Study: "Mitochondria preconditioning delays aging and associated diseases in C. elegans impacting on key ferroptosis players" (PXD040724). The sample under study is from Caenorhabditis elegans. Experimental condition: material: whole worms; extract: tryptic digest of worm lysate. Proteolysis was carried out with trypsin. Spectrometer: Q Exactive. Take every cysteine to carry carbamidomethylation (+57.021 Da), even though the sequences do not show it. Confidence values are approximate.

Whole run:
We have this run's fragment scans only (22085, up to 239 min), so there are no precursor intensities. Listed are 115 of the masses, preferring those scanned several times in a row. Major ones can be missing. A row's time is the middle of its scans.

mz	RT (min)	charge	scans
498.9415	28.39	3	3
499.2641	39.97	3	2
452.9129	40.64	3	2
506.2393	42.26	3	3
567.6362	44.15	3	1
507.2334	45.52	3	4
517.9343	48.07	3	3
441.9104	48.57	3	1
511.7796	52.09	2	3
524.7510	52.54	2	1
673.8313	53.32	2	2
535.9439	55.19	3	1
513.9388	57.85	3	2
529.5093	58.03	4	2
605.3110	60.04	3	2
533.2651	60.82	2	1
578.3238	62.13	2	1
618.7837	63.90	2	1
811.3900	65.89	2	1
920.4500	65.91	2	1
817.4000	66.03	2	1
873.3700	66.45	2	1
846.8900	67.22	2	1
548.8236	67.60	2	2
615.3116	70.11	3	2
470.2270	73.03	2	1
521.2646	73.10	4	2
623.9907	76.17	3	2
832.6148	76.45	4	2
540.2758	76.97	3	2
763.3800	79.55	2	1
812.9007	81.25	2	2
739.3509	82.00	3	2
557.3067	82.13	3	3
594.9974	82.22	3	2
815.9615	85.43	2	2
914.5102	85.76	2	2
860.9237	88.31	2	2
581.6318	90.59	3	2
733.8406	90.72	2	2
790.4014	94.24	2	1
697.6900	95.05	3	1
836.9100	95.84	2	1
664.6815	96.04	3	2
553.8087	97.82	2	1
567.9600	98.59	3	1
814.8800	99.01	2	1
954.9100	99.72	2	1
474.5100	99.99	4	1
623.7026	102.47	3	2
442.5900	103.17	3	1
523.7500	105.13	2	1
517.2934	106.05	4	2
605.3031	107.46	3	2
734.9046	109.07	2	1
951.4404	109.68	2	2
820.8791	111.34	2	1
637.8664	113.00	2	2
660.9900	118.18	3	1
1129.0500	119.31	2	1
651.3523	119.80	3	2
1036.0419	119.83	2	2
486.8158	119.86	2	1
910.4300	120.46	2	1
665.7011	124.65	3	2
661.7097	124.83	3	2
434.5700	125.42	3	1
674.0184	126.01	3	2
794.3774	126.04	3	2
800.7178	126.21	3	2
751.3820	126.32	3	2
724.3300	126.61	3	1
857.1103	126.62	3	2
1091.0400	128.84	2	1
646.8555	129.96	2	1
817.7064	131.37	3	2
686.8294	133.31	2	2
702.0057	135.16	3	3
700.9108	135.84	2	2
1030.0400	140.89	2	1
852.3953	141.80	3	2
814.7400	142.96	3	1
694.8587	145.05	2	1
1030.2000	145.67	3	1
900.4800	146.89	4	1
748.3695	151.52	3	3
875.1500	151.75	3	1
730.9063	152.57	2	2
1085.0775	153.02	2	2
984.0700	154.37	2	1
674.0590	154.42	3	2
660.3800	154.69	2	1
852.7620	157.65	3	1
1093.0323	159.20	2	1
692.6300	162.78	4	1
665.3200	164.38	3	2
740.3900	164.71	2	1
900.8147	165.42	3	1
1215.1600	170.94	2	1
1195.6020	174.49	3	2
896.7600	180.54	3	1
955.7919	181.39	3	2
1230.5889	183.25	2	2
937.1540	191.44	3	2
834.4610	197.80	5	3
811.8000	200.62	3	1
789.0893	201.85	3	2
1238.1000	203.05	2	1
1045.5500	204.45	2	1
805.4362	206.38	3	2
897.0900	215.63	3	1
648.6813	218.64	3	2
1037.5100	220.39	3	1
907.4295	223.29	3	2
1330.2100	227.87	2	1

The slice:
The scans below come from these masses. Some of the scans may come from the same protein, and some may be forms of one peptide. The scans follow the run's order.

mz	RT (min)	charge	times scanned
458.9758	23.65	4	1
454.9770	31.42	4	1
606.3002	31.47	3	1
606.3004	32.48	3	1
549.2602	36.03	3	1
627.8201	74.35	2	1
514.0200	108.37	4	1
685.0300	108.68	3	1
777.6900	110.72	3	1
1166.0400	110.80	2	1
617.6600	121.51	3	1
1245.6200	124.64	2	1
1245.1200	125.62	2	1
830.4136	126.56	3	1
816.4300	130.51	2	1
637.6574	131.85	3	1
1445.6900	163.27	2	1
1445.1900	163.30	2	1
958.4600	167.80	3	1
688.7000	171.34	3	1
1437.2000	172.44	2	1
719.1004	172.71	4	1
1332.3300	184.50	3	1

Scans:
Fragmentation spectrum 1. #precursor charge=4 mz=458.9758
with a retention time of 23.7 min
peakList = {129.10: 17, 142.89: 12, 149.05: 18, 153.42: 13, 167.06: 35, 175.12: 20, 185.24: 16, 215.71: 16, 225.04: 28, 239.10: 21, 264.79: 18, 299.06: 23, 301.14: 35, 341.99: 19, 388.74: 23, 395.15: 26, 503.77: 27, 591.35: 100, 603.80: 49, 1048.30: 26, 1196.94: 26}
Best candidate: QHM(ox)LTAEDDGKTTTIR - good, 90%
Source protein: Up-regulated in Daf-2 domain-containing protein (pud-1.2, G5EET8)
Ions assigned: 175.12 (y1), 388.74 (y7++), 395.15 (b3-H2O), 503.77 (y9++), 591.35 (y5), 603.80 (y11++)

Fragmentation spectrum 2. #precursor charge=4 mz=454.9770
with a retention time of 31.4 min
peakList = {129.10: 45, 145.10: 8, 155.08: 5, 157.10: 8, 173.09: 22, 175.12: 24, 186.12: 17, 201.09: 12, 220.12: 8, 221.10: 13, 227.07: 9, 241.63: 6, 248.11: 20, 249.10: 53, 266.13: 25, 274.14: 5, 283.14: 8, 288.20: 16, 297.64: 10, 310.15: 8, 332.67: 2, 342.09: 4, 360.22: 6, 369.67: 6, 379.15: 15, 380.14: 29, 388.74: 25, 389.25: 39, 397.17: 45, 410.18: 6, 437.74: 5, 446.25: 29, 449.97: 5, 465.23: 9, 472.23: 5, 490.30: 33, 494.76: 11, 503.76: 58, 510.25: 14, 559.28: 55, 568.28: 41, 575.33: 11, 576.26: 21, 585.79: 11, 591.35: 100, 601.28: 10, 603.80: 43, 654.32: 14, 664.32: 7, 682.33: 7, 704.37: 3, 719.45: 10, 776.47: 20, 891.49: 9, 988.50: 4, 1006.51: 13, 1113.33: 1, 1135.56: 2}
Against scan 1, this peptide measures about 16.00 Da lighter. Recurring here: scan 1's y1, y5, y7++, y9++ and y11++.
Best candidate: QHMLTAEDDGKTTTIR - firm, 99%
Source protein: Up-regulated in Daf-2 domain-containing protein (pud-1.2, G5EET8)
Ions assigned: 145.10 (TA-CO internal), 155.08 (TA-H2O internal), 173.09 (TA internal), 175.12 (y1), 186.12 (y3-H2O++), 201.09 (AE internal), 248.11 (b2-H2O), 249.10 (b2-NH3), 266.13 (b2), 288.20 (y2), 297.64 (b5-NH3++), 332.67 (b6-H2O++), 360.22 (y6++), 379.15 (b3-H2O), 380.14 (b3-NH3), 388.74 (y7++), 389.25 (y3), 397.17 (b3), 446.25 (y8++), 490.30 (y4), 494.76 (y9-H2O++), 503.76 (y9++), 510.25 (b4), 559.28 (y10-H2O++), 568.28 (y10++), 591.35 (y5), 603.80 (y11++), 654.32 (y12++), 664.32 (b6-H2O), 682.33 (b6), 719.45 (y6), 776.47 (y7), 891.49 (y8), 988.50 (y9-H2O), 1006.51 (y9), 1135.56 (y10)

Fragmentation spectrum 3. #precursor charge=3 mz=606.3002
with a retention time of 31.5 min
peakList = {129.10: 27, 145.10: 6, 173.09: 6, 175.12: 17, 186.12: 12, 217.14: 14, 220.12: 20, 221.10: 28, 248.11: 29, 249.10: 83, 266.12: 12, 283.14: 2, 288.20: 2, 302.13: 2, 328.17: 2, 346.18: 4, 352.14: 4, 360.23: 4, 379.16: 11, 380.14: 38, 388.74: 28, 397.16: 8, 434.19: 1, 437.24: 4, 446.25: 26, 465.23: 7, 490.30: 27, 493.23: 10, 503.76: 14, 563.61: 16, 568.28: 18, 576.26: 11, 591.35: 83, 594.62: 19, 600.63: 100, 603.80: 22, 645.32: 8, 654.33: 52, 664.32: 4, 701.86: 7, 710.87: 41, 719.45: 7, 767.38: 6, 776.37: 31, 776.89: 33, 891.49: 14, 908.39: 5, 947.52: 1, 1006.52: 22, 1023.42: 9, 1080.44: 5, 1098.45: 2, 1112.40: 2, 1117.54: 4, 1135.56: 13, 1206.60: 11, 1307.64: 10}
Same neutral mass as scan 2, in a different charge state and at about the same time. Recurring here: that scan's y8, y8++, y9, y9++, y10, y10++, y11++ and y12++.
Best candidate: QHMLTAEDDGKTTTIR - firm, 99%
Source protein: Up-regulated in Daf-2 domain-containing protein (pud-1.2, G5EET8)
Ions assigned: 145.10 (TA-CO internal), 173.09 (TA internal), 175.12 (y1), 186.12 (y3-H2O++), 248.11 (b2-H2O), 249.10 (b2-NH3), 266.12 (b2), 288.20 (y2), 302.13 (TAE internal), 328.17 (MLT-H2O internal), 346.18 (MLT internal), 360.23 (y6++), 379.16 (b3-H2O), 380.14 (b3-NH3), 388.74 (y7++), 397.16 (b3), 437.24 (y8-H2O++), 446.25 (y8++), 490.30 (y4), 493.23 (b4-NH3), 503.76 (y9++), 563.61 (y15+++), 568.28 (y10++), 591.35 (y5), 600.63 (parent-NH3+++), 603.80 (y11++), 645.32 (y12-H2O++), 654.33 (y12++), 664.32 (b6-H2O), 701.86 (y13-H2O++), 710.87 (y13++), 719.45 (y6), 767.38 (y14-H2O++), 891.49 (y8), 908.39 (b8-H2O), 1006.52 (y9), 1023.42 (b9-H2O), 1080.44 (b10-H2O), 1098.45 (b10), 1135.56 (y10), 1206.60 (y11), 1307.64 (y12)

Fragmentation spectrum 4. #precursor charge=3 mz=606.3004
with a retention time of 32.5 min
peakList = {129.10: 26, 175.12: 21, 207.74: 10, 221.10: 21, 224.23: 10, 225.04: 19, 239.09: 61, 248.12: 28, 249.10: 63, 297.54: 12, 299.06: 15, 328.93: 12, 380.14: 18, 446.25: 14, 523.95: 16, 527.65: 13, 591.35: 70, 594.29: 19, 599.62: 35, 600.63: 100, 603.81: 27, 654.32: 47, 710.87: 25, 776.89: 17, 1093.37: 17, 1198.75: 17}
The same neutral mass as scan 2, in a different charge state. Recurring here: that scan's y1, y5, y8++, y11++ and y12++.
Best candidate: QHMLTAEDDGKTTTIR - good, 90%
Source protein: Up-regulated in Daf-2 domain-containing protein (pud-1.2, G5EET8)
Ions assigned: 175.12 (y1), 248.12 (b2-H2O), 249.10 (b2-NH3), 380.14 (b3-NH3), 446.25 (y8++), 591.35 (y5), 600.63 (parent-NH3+++), 603.81 (y11++), 654.32 (y12++), 710.87 (y13++)

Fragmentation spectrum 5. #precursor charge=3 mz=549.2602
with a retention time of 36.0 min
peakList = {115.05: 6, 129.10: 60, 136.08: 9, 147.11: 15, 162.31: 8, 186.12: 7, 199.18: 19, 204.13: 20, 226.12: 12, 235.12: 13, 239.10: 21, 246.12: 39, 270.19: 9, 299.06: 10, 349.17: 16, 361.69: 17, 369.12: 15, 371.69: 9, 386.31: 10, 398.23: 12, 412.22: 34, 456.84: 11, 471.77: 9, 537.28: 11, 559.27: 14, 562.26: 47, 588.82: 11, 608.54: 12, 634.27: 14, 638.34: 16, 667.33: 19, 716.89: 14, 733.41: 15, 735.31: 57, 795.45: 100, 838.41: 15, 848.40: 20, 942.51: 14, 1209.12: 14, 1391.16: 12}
Best candidate: SWKQHMLTAEDDGK - good, 90%
Source protein: Up-regulated in Daf-2 domain-containing protein (pud-1.2, G5EET8)
Ions assigned: 129.10 (y1-H2O), 147.11 (y1), 186.12 (y2-H2O), 204.13 (y2), 246.12 (a2), 634.27 (y6), 667.33 (b5), 735.31 (y7), 848.40 (y8)

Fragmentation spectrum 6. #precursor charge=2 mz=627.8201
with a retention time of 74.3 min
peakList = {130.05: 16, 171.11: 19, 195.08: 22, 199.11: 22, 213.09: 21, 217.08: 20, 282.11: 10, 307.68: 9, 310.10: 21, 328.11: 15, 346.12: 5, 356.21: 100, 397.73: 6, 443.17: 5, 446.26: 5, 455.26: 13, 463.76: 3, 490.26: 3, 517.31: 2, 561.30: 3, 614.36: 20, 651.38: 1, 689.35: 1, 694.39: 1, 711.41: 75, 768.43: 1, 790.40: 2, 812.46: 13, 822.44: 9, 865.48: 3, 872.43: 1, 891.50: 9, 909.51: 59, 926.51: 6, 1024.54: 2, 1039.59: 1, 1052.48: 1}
Best candidate: (ac)-STDPTPPQLTR - firm, 99%
Source protein: Up-regulated in Daf-2 domain-containing protein (pud-1.2, G5EET8)
Ions assigned: 130.05 (b1), 171.11 (PT-CO internal), 199.11 (PT internal), 213.09 (b2-H2O), 217.08 (TD internal), 307.68 (y5++), 328.11 (b3-H2O), 346.12 (b3), 356.21 (y6++), 397.73 (y7-H2O++), 443.17 (b4), 446.26 (y8-H2O++), 455.26 (y8++), 517.31 (y4), 614.36 (y5), 694.39 (y6-NH3), 711.41 (y6), 812.46 (y7), 891.50 (y8-H2O), 909.51 (y8), 1024.54 (y9)
Likely co-fragmented peptide: LSFDTQASIDR/2 at m/z 626.81, with 490.26 (y4), 561.30 (y5), 689.35 (y6), 790.40 (y7)

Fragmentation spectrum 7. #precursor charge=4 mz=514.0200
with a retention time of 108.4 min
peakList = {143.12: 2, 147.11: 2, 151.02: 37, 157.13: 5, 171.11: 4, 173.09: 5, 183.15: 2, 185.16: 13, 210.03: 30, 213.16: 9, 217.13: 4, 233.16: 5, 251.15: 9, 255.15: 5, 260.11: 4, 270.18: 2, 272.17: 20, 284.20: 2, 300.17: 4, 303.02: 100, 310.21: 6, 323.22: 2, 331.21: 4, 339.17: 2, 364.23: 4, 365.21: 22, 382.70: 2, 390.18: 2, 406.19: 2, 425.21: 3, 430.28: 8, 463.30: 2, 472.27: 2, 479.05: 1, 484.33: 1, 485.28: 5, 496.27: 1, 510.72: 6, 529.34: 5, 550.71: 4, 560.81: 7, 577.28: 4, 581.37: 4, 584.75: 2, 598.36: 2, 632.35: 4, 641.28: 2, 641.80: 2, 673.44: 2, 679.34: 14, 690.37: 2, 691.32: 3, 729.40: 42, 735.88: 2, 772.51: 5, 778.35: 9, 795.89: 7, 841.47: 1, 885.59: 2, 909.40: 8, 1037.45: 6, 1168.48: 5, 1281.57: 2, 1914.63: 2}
Best candidate: VLLHPLVIMQMSEHYSR - good, 90%
Source protein: COP9 signalosome complex subunit 6 (csn-6, Q95PZ0)
Ions assigned: 185.16 (a2), 213.16 (b2), 425.21 (y3), 463.30 (b4), 510.72 (y8-NH3++), 584.75 (y9++), 641.28 (y10++), 673.44 (b6), 691.32 (y5), 772.51 (b7), 778.35 (y6), 795.89 (y13++), 885.59 (b8), 909.40 (y7), 1037.45 (y8), 1168.48 (y9), 1281.57 (y10)

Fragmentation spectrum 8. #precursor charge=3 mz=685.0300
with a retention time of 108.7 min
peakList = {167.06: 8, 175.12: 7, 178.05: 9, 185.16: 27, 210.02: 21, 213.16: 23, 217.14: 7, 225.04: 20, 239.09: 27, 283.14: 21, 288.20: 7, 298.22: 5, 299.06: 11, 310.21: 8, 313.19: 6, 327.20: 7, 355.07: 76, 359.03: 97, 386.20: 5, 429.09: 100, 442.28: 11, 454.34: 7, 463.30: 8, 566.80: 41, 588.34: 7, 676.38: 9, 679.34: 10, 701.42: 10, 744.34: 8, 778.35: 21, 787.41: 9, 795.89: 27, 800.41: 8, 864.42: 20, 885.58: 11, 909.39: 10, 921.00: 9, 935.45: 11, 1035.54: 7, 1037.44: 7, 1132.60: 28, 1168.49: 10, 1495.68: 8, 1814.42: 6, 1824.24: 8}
Same neutral mass as scan 7, at another charge and at about the same time. Shared peaks include that scan's b2, b4, b8, y6, y7, y8, y9 and y13++.
Best candidate: VLLHPLVIMQMSEHYSR - firm, 99%
Source protein: COP9 signalosome complex subunit 6 (csn-6, Q95PZ0)
Ions assigned: 175.12 (y1), 185.16 (a2), 213.16 (b2), 310.21 (PLV internal), 463.30 (b4), 679.34 (parent-NH3+++), 778.35 (y6), 795.89 (y13++), 864.42 (y14++), 885.58 (b8), 909.39 (y7), 1037.44 (y8), 1168.49 (y9)
Likely co-fragmented peptide: VLKLPNAPSPGYNIEQLAK/3 at m/z 684.72, with 454.34 (b4), 588.34 (y5), 701.42 (y6), 1035.54 (y9), 1132.60 (y10)

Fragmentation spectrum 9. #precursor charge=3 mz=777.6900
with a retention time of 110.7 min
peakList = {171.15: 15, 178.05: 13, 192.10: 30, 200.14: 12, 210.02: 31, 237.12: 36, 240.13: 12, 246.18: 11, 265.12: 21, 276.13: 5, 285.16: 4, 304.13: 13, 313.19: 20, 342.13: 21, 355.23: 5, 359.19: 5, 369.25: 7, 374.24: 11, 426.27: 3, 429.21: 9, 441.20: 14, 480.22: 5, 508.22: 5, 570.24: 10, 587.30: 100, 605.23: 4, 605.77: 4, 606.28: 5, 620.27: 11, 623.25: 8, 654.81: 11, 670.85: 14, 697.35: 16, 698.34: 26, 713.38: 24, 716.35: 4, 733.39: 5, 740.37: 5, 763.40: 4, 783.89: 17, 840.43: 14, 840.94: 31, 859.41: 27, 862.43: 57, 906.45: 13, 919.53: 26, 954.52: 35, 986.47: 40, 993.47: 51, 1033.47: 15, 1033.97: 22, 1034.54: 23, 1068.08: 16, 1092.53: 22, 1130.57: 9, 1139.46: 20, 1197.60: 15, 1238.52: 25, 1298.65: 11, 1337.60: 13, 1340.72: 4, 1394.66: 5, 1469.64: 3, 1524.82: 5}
Best candidate: YTGWDADKSDVVMFQPDEVK selected as M+1 - good, 90%
Source protein: Up-regulated in Daf-2 domain-containing protein (pud-1.2, G5EET8)
Ions assigned: 237.12 (a2), 246.18 (y2), 265.12 (b2), 276.13 (FQ internal), 304.13 (b3-H2O), 342.13 (PDE internal), 441.20 (PDEV internal), 480.22 (a4), 508.22 (b4), 570.24 (b10++), 587.30 (y5), 605.23 (b5-H2O), 623.25 (b5), 697.35 (y6-H2O), 698.34 (y6-NH3), 862.43 (y7), 993.47 (y8), 1033.47 (y18++), 1033.97 (y18++ isotope), 1092.53 (y9), 1139.46 (b10), 1238.52 (b11), 1337.60 (b12)

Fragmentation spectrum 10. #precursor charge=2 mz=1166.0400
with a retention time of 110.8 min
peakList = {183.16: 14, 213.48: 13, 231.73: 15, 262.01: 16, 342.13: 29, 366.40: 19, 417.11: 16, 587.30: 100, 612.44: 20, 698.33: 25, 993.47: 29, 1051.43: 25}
Best candidate: YTGWDADKSDVVMFQPDEVK selected as M+1 - tentative, 60% / another sequence or form - tentative, 40%
Source protein: Up-regulated in Daf-2 domain-containing protein (pud-1.2, G5EET8), if the peptide is right
Ions assigned: 342.13 (PDE internal), 587.30 (y5), 698.33 (y6-NH3), 993.47 (y8)

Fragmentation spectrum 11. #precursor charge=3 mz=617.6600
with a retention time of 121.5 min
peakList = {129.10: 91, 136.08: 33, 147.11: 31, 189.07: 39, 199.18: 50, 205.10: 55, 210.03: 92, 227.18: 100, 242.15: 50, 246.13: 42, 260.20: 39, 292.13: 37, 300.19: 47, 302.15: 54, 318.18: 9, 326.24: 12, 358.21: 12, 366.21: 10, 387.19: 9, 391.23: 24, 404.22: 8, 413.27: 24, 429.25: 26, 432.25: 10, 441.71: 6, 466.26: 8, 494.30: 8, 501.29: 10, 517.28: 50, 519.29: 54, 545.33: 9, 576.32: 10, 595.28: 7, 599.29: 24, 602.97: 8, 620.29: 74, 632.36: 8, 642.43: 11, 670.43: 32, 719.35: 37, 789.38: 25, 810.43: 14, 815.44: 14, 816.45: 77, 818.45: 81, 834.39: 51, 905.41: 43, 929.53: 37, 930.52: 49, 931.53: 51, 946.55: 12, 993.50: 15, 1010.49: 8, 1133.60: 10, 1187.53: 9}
Best candidate: KLPLFAFEADVTDQEK - good, 90%
Source protein: COP9 signalosome complex subunit 6 (csn-6, Q95PZ0)
Ions assigned: 129.10 (y1-H2O), 147.11 (y1), 387.19 (y3-NH3), 404.22 (y3), 620.29 (y5), 642.43 (a6), 670.43 (b6), 719.35 (y6), 834.39 (y7), 905.41 (y8), 929.53 (b8-NH3), 946.55 (b8)

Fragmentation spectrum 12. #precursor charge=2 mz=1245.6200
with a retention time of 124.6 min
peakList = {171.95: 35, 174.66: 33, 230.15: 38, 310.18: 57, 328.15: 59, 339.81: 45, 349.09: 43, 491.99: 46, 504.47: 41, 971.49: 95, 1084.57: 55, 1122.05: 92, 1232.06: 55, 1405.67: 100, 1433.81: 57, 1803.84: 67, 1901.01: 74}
Best candidate: VFPTEIHFISPSGESTTTFTKY selected as M+1 - tentative, 60% / another sequence or form - tentative, 40%
Source protein: Up-regulated in Daf-2 domain-containing protein (pud-1.2, G5EET8), if the peptide is right
Ions assigned: 230.15 (TK internal), 310.18 (y2), 971.49 (b8), 1084.57 (b9), 1122.05 (y20++), 1405.67 (y13)

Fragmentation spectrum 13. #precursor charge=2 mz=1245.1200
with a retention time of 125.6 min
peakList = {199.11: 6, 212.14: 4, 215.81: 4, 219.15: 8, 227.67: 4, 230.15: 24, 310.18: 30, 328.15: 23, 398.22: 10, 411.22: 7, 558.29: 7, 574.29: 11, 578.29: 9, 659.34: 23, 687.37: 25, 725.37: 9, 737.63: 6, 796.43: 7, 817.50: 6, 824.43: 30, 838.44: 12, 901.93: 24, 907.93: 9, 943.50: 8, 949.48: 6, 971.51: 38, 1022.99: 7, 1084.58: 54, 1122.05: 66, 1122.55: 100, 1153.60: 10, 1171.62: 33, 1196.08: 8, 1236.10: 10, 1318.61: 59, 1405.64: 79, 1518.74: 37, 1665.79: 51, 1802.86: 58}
Best candidate: VFPTEIHFISPSGESTTTFTKY - firm, 99%
Source protein: Up-regulated in Daf-2 domain-containing protein (pud-1.2, G5EET8)
Ions assigned: 199.11 (PT internal), 212.14 (TK-H2O internal), 219.15 (a2), 230.15 (TK internal), 310.18 (y2), 328.15 (PTE internal), 398.22 (IHF internal), 411.22 (y3), 558.29 (y4), 574.29 (b5), 578.29 (PTEIH internal), 659.34 (y5), 687.37 (b6), 725.37 (PTEIHF internal), 796.43 (a7), 824.43 (b7), 901.93 (y16++), 943.50 (a8), 949.48 (y17-H2O++), 971.51 (b8), 1022.99 (y18++), 1084.58 (b9), 1122.05 (y20++), 1122.55 (y20++ isotope), 1153.60 (b10-H2O), 1171.62 (b10), 1236.10 (parent-H2O++), 1318.61 (y12), 1405.64 (y13), 1518.74 (y14), 1665.79 (y15), 1802.86 (y16)

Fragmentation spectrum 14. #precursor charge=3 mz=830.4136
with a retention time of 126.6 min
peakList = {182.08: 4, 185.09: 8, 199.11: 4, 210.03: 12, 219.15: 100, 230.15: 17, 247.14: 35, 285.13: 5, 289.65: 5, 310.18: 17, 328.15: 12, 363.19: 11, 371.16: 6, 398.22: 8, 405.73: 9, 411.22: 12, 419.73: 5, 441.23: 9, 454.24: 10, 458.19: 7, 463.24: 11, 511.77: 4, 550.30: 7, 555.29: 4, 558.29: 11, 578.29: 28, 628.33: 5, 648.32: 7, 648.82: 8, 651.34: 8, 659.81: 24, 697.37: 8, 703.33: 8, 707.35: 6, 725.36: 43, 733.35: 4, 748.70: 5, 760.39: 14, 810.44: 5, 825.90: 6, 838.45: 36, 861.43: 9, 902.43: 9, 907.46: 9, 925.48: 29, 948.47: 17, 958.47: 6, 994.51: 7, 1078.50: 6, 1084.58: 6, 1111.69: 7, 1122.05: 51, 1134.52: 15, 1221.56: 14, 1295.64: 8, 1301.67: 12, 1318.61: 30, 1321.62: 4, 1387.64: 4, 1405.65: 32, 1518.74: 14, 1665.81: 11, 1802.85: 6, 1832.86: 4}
Same neutral mass as scan 13, in a different charge state. Shared peaks include that scan's y3, y4, y12, y13, y14, y15, y16 and y20++.
Best candidate: VFPTEIHFISPSGESTTTFTKY - firm, 99%
Source protein: Up-regulated in Daf-2 domain-containing protein (pud-1.2, G5EET8)
Ions assigned: 182.08 (y1), 185.09 (SP internal), 199.11 (PT internal), 219.15 (a2), 230.15 (TK internal), 247.14 (b2), 285.13 (HF internal), 310.18 (y2), 328.15 (PTE internal), 371.16 (PSGE internal), 398.22 (IHF internal), 411.22 (y3), 441.23 (PTEI internal), 458.19 (PSGES internal), 558.29 (y4), 578.29 (PTEIH internal), 659.81 (y12++), 703.33 (y13++), 725.36 (PTEIHF internal), 760.39 (y6), 861.43 (y7), 948.47 (y8), 958.47 (y17++), 1084.58 (b9), 1122.05 (y20++), 1134.52 (y10), 1221.56 (y11), 1318.61 (y12), 1387.64 (y13-H2O), 1405.65 (y13), 1518.74 (y14), 1665.81 (y15), 1802.85 (y16)

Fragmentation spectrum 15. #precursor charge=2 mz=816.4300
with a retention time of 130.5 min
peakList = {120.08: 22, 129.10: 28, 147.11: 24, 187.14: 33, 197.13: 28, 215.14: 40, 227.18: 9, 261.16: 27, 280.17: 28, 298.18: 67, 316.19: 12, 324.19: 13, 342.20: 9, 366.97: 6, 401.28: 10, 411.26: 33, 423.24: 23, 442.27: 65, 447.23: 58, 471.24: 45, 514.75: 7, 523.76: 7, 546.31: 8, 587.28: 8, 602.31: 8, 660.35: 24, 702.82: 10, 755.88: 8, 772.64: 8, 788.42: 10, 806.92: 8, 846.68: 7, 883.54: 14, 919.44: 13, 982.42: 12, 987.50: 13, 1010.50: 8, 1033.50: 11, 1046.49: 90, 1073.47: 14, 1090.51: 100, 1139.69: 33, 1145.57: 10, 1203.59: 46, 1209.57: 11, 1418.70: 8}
Best candidate: LTTLLGNMQNVWNK - firm, 99%
Source protein: COP9 signalosome complex subunit 6 (csn-6, Q95PZ0)
Ions assigned: 129.10 (y1-H2O), 147.11 (y1), 187.14 (a2), 197.13 (b2-H2O), 215.14 (b2), 227.18 (LL internal), 261.16 (y2), 298.18 (b3-H2O), 316.19 (b3), 411.26 (b4-H2O), 447.23 (y3), 546.31 (y4), 602.31 (y10++), 660.35 (y5), 788.42 (y6), 919.44 (y7), 1033.50 (y8), 1073.47 (y9-NH3), 1090.51 (y9), 1203.59 (y10)

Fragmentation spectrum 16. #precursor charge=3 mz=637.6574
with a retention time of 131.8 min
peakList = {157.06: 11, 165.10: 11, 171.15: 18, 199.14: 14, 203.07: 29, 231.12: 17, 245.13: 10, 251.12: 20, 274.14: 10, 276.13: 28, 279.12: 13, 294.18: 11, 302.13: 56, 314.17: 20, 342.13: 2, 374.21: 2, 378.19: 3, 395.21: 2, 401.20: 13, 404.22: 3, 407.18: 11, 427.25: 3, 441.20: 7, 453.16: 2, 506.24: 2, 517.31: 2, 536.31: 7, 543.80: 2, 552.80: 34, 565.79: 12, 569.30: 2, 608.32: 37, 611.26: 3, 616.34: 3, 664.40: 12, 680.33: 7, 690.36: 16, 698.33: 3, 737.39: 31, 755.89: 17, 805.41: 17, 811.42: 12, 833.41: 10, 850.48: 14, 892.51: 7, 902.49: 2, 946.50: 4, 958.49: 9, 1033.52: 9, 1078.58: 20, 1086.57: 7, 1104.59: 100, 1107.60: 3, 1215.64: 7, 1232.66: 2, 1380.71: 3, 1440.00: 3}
Best candidate: SDVVMFQPDEVKEIFK - firm, 99%
Source protein: Up-regulated in Daf-2 domain-containing protein (pud-1.2, G5EET8)
Ions assigned: 171.15 (VV-CO internal), 199.14 (VV internal), 203.07 (b2), 231.12 (VM internal), 251.12 (MF-CO internal), 274.14 (a3), 276.13 (FQ internal), 279.12 (MF internal), 294.18 (y2), 302.13 (b3), 314.17 (DVV internal), 342.13 (PDE internal), 378.19 (VMF internal), 401.20 (b4), 407.18 (MFQ internal), 441.20 (PDEV internal), 506.24 (VMFQ internal), 536.31 (y4), 543.80 (y9-H2O++), 552.80 (y9++), 608.32 (y10-NH3++), 664.40 (y5), 690.36 (y11++), 698.33 (PDEVKE internal), 755.89 (y12++), 805.41 (y13++), 892.51 (y7), 1104.59 (y9), 1232.66 (y10)

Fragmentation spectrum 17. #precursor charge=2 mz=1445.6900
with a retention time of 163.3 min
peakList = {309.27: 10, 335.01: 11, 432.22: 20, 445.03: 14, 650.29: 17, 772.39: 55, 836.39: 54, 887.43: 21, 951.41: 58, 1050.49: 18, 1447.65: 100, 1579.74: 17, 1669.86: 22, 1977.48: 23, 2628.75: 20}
Best candidate: SVAYNTGFLTTGVDNWLVDGTM(ox)VQER selected as M+1 - tentative, 45% / SVAYN(deam)TGFLTTGVDNWLVDGTM(ox)VQER - speculative, 5% / SVAYNTGFLTTGVDN(deam)WLVDGTM(ox)VQER - speculative, 5% / another sequence or form - tentative, 45%
Source protein: Up-regulated in Daf-2 domain-containing protein (pud-1.2, G5EET8), if the peptide is right
Ions assigned under the best match: 432.22 (y3), 772.39 (y7-CH4SO), 836.39 (y7), 951.41 (y8), 1050.49 (y9)

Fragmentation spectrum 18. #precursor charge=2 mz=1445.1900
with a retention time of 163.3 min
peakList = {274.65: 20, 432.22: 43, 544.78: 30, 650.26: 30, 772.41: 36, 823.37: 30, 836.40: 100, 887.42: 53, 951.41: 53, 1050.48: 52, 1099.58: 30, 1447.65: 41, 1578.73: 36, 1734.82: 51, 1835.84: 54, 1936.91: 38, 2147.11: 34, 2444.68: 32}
Best candidate: SVAYNTGFLTTGVDNWLVDGTM(ox)VQER - good, 90%
Source protein: Up-regulated in Daf-2 domain-containing protein (pud-1.2, G5EET8)
Ions assigned: 432.22 (y3), 823.37 (b8-NH3), 836.40 (y7), 887.42 (y8-CH4SO), 951.41 (y8), 1050.48 (y9), 1578.73 (y13), 1734.82 (y15), 1835.84 (y16), 1936.91 (y17)

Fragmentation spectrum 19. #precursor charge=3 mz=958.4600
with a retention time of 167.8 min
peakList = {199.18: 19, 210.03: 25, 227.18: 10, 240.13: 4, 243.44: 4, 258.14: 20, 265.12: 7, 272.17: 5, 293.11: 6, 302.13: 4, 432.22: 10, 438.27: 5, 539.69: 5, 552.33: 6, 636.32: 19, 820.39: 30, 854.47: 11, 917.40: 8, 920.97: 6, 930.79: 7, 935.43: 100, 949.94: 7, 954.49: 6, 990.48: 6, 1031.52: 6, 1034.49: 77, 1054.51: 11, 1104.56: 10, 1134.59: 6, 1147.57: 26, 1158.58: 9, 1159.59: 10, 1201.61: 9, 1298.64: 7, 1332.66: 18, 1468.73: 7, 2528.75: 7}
Compared with scan 18, the neutral mass is about 16.01 Da lighter. The peaks in common include scan 18's y3. Moved by the same mass: that scan's y7 to 820.39, y9 to 1034.49.
Best candidate: SVAYNTGFLTTGVDNWLVDGTMVQER - good, 90%
Source protein: Up-regulated in Daf-2 domain-containing protein (pud-1.2, G5EET8)
Ions assigned: 240.13 (b3-H2O), 258.14 (b3), 432.22 (y3), 820.39 (y7), 917.40 (y8-H2O), 935.43 (y8), 1034.49 (y9), 1054.51 (b10), 1147.57 (y10)

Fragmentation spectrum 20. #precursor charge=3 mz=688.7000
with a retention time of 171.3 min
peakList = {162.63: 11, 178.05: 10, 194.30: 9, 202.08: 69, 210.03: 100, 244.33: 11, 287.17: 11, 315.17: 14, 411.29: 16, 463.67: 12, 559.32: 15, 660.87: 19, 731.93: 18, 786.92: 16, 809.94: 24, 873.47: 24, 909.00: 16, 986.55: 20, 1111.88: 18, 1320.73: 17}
Best candidate: SNLMDAISFVLGEKPSSLR - good, 90%
Source protein: Structural maintenance of chromosomes protein 1 (him-1, O01789)
Ions assigned: 202.08 (b2), 287.17 (a3), 315.17 (b3), 559.32 (y5), 809.94 (y15++), 873.47 (y8), 986.55 (y9)

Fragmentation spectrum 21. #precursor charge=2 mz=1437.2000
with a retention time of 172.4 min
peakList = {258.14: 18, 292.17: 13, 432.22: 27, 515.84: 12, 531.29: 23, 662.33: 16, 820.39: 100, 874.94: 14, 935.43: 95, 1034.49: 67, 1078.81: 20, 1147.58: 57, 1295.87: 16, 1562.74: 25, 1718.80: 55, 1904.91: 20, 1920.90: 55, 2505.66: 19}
Same neutral mass as scan 19, at another charge, but 5 min later. Recurring here: that scan's b3, y3, y7, y8, y9 and y10.
Best candidate: SVAYNTGFLTTGVDNWLVDGTMVQER - good, 90%
Source protein: Up-regulated in Daf-2 domain-containing protein (pud-1.2, G5EET8)
Ions assigned: 258.14 (b3), 432.22 (y3), 531.29 (y4), 662.33 (y5), 820.39 (y7), 935.43 (y8), 1034.49 (y9), 1147.58 (y10), 1562.74 (y13), 1718.80 (y15), 1920.90 (y17)

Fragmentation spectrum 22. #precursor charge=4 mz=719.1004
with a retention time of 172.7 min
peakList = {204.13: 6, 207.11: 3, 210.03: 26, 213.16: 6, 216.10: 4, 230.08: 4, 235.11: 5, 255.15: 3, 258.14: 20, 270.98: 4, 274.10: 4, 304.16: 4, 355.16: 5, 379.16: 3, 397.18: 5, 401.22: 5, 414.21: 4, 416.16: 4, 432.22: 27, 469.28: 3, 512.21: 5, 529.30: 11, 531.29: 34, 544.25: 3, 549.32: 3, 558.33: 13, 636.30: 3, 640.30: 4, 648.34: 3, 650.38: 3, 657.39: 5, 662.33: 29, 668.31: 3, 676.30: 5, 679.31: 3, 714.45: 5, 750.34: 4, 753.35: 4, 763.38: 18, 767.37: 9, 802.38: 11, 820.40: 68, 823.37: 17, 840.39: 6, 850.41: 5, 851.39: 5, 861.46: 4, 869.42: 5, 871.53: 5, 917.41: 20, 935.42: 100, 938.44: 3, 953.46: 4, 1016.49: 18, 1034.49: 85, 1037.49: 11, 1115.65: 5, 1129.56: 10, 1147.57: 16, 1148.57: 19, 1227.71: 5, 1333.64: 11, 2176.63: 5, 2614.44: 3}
The same neutral mass as scan 21, in a different charge state and at about the same time. Shared peaks include scan 21's b3, y3, y4, y5, y7, y8, y9 and y10.
Best candidate: SVAYNTGFLTTGVDNWLVDGTMVQER - firm, 99%
Source protein: Up-regulated in Daf-2 domain-containing protein (pud-1.2, G5EET8)
Ions assigned: 207.11 (AY-CO internal), 213.16 (LV internal), 216.10 (NT internal), 230.08 (DN internal), 235.11 (AY internal), 258.14 (b3), 274.10 (DGT internal), 304.16 (y2), 414.21 (y3-H2O), 416.16 (DNW internal), 432.22 (y3), 531.29 (y4), 636.30 (b6), 662.33 (y5), 676.30 (b7-NH3), 763.38 (y6), 802.38 (y7-H2O), 820.40 (y7), 840.39 (b8), 851.39 (y15-NH3++), 917.41 (y8-H2O), 935.42 (y8), 953.46 (b9), 1016.49 (y9-H2O), 1034.49 (y9), 1037.49 (b10-NH3), 1129.56 (y10-H2O), 1147.57 (y10), 1148.57 (y10 isotope)

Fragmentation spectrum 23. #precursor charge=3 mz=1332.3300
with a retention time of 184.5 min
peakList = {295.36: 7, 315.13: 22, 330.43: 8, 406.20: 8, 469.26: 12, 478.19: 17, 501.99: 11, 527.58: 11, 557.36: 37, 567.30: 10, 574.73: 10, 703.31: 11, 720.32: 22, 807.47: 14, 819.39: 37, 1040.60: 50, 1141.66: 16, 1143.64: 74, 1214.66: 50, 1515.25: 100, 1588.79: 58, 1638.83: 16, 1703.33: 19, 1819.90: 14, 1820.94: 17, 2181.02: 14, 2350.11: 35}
Best candidate: ADQYLEVFPELQVIGLYCAGEDDN(deam)LTPEEKPLLSK - fair, 70% / another sequence or form - speculative, 30%
Source protein: COP9 signalosome complex subunit 6 (csn-6, Q95PZ0), if the peptide is right
Ions assigned: 315.13 (b3), 478.19 (b4), 557.36 (y5), 720.32 (b6), 819.39 (b7), 1040.60 (y9), 1515.25 (y27++), 1588.79 (y28++), 2350.11 (y21)

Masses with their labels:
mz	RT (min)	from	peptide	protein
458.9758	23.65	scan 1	QHM(ox)LTAEDDGKTTTIR	pud-1.2
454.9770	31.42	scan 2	QHMLTAEDDGKTTTIR	pud-1.2
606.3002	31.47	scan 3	QHMLTAEDDGKTTTIR	pud-1.2
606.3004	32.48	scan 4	QHMLTAEDDGKTTTIR	pud-1.2
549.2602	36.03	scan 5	SWKQHMLTAEDDGK	pud-1.2
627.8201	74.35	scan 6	(ac)-STDPTPPQLTR	pud-1.2
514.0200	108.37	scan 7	VLLHPLVIMQMSEHYSR	csn-6
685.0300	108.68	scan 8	VLLHPLVIMQMSEHYSR	csn-6
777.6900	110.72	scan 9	YTGWDADKSDVVMFQPDEVK selected as M+1	pud-1.2
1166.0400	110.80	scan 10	YTGWDADKSDVVMFQPDEVK selected as M+1 (uncertain)	pud-1.2, if the peptide is right
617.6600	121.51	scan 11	KLPLFAFEADVTDQEK	csn-6
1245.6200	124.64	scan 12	VFPTEIHFISPSGESTTTFTKY selected as M+1 (uncertain)	pud-1.2, if the peptide is right
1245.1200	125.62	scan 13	VFPTEIHFISPSGESTTTFTKY	pud-1.2
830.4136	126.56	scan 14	VFPTEIHFISPSGESTTTFTKY	pud-1.2
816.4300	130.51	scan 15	LTTLLGNMQNVWNK	csn-6
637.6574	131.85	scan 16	SDVVMFQPDEVKEIFK	pud-1.2
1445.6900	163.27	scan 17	SVAYNTGFLTTGVDNWLVDGTM(ox)VQER selected as M+1 (only a guess)	pud-1.2, if the peptide is right
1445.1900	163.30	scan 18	SVAYNTGFLTTGVDNWLVDGTM(ox)VQER	pud-1.2
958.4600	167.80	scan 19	SVAYNTGFLTTGVDNWLVDGTMVQER	pud-1.2
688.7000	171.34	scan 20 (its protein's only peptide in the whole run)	SNLMDAISFVLGEKPSSLR	him-1 (rests on one peptide)
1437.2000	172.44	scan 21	SVAYNTGFLTTGVDNWLVDGTMVQER	pud-1.2
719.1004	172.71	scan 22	SVAYNTGFLTTGVDNWLVDGTMVQER	pud-1.2
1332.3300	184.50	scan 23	ADQYLEVFPELQVIGLYCAGEDDN(deam)LTPEEKPLLSK (uncertain)	csn-6, if the peptide is right

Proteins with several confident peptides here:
- Scans 1, 2, 3, 4, 5, 6, 9, 13, 14, 16, 18, 19, 21 and 22: 7 peptides of Up-regulated in Daf-2 domain-containing protein (pud-1.2, G5EET8). These scans cover residues 2-12, 35-84 and 111-151 of its 151 residues. Scans 10, 12 and 17 may belong here too.
- Scans 7, 8, 11 and 15: 3 peptides of COP9 signalosome complex subunit 6 (csn-6, Q95PZ0). These scans cover residues 14-30, 151-166 and 282-295 of its 426 residues. Scan 23 may belong here too.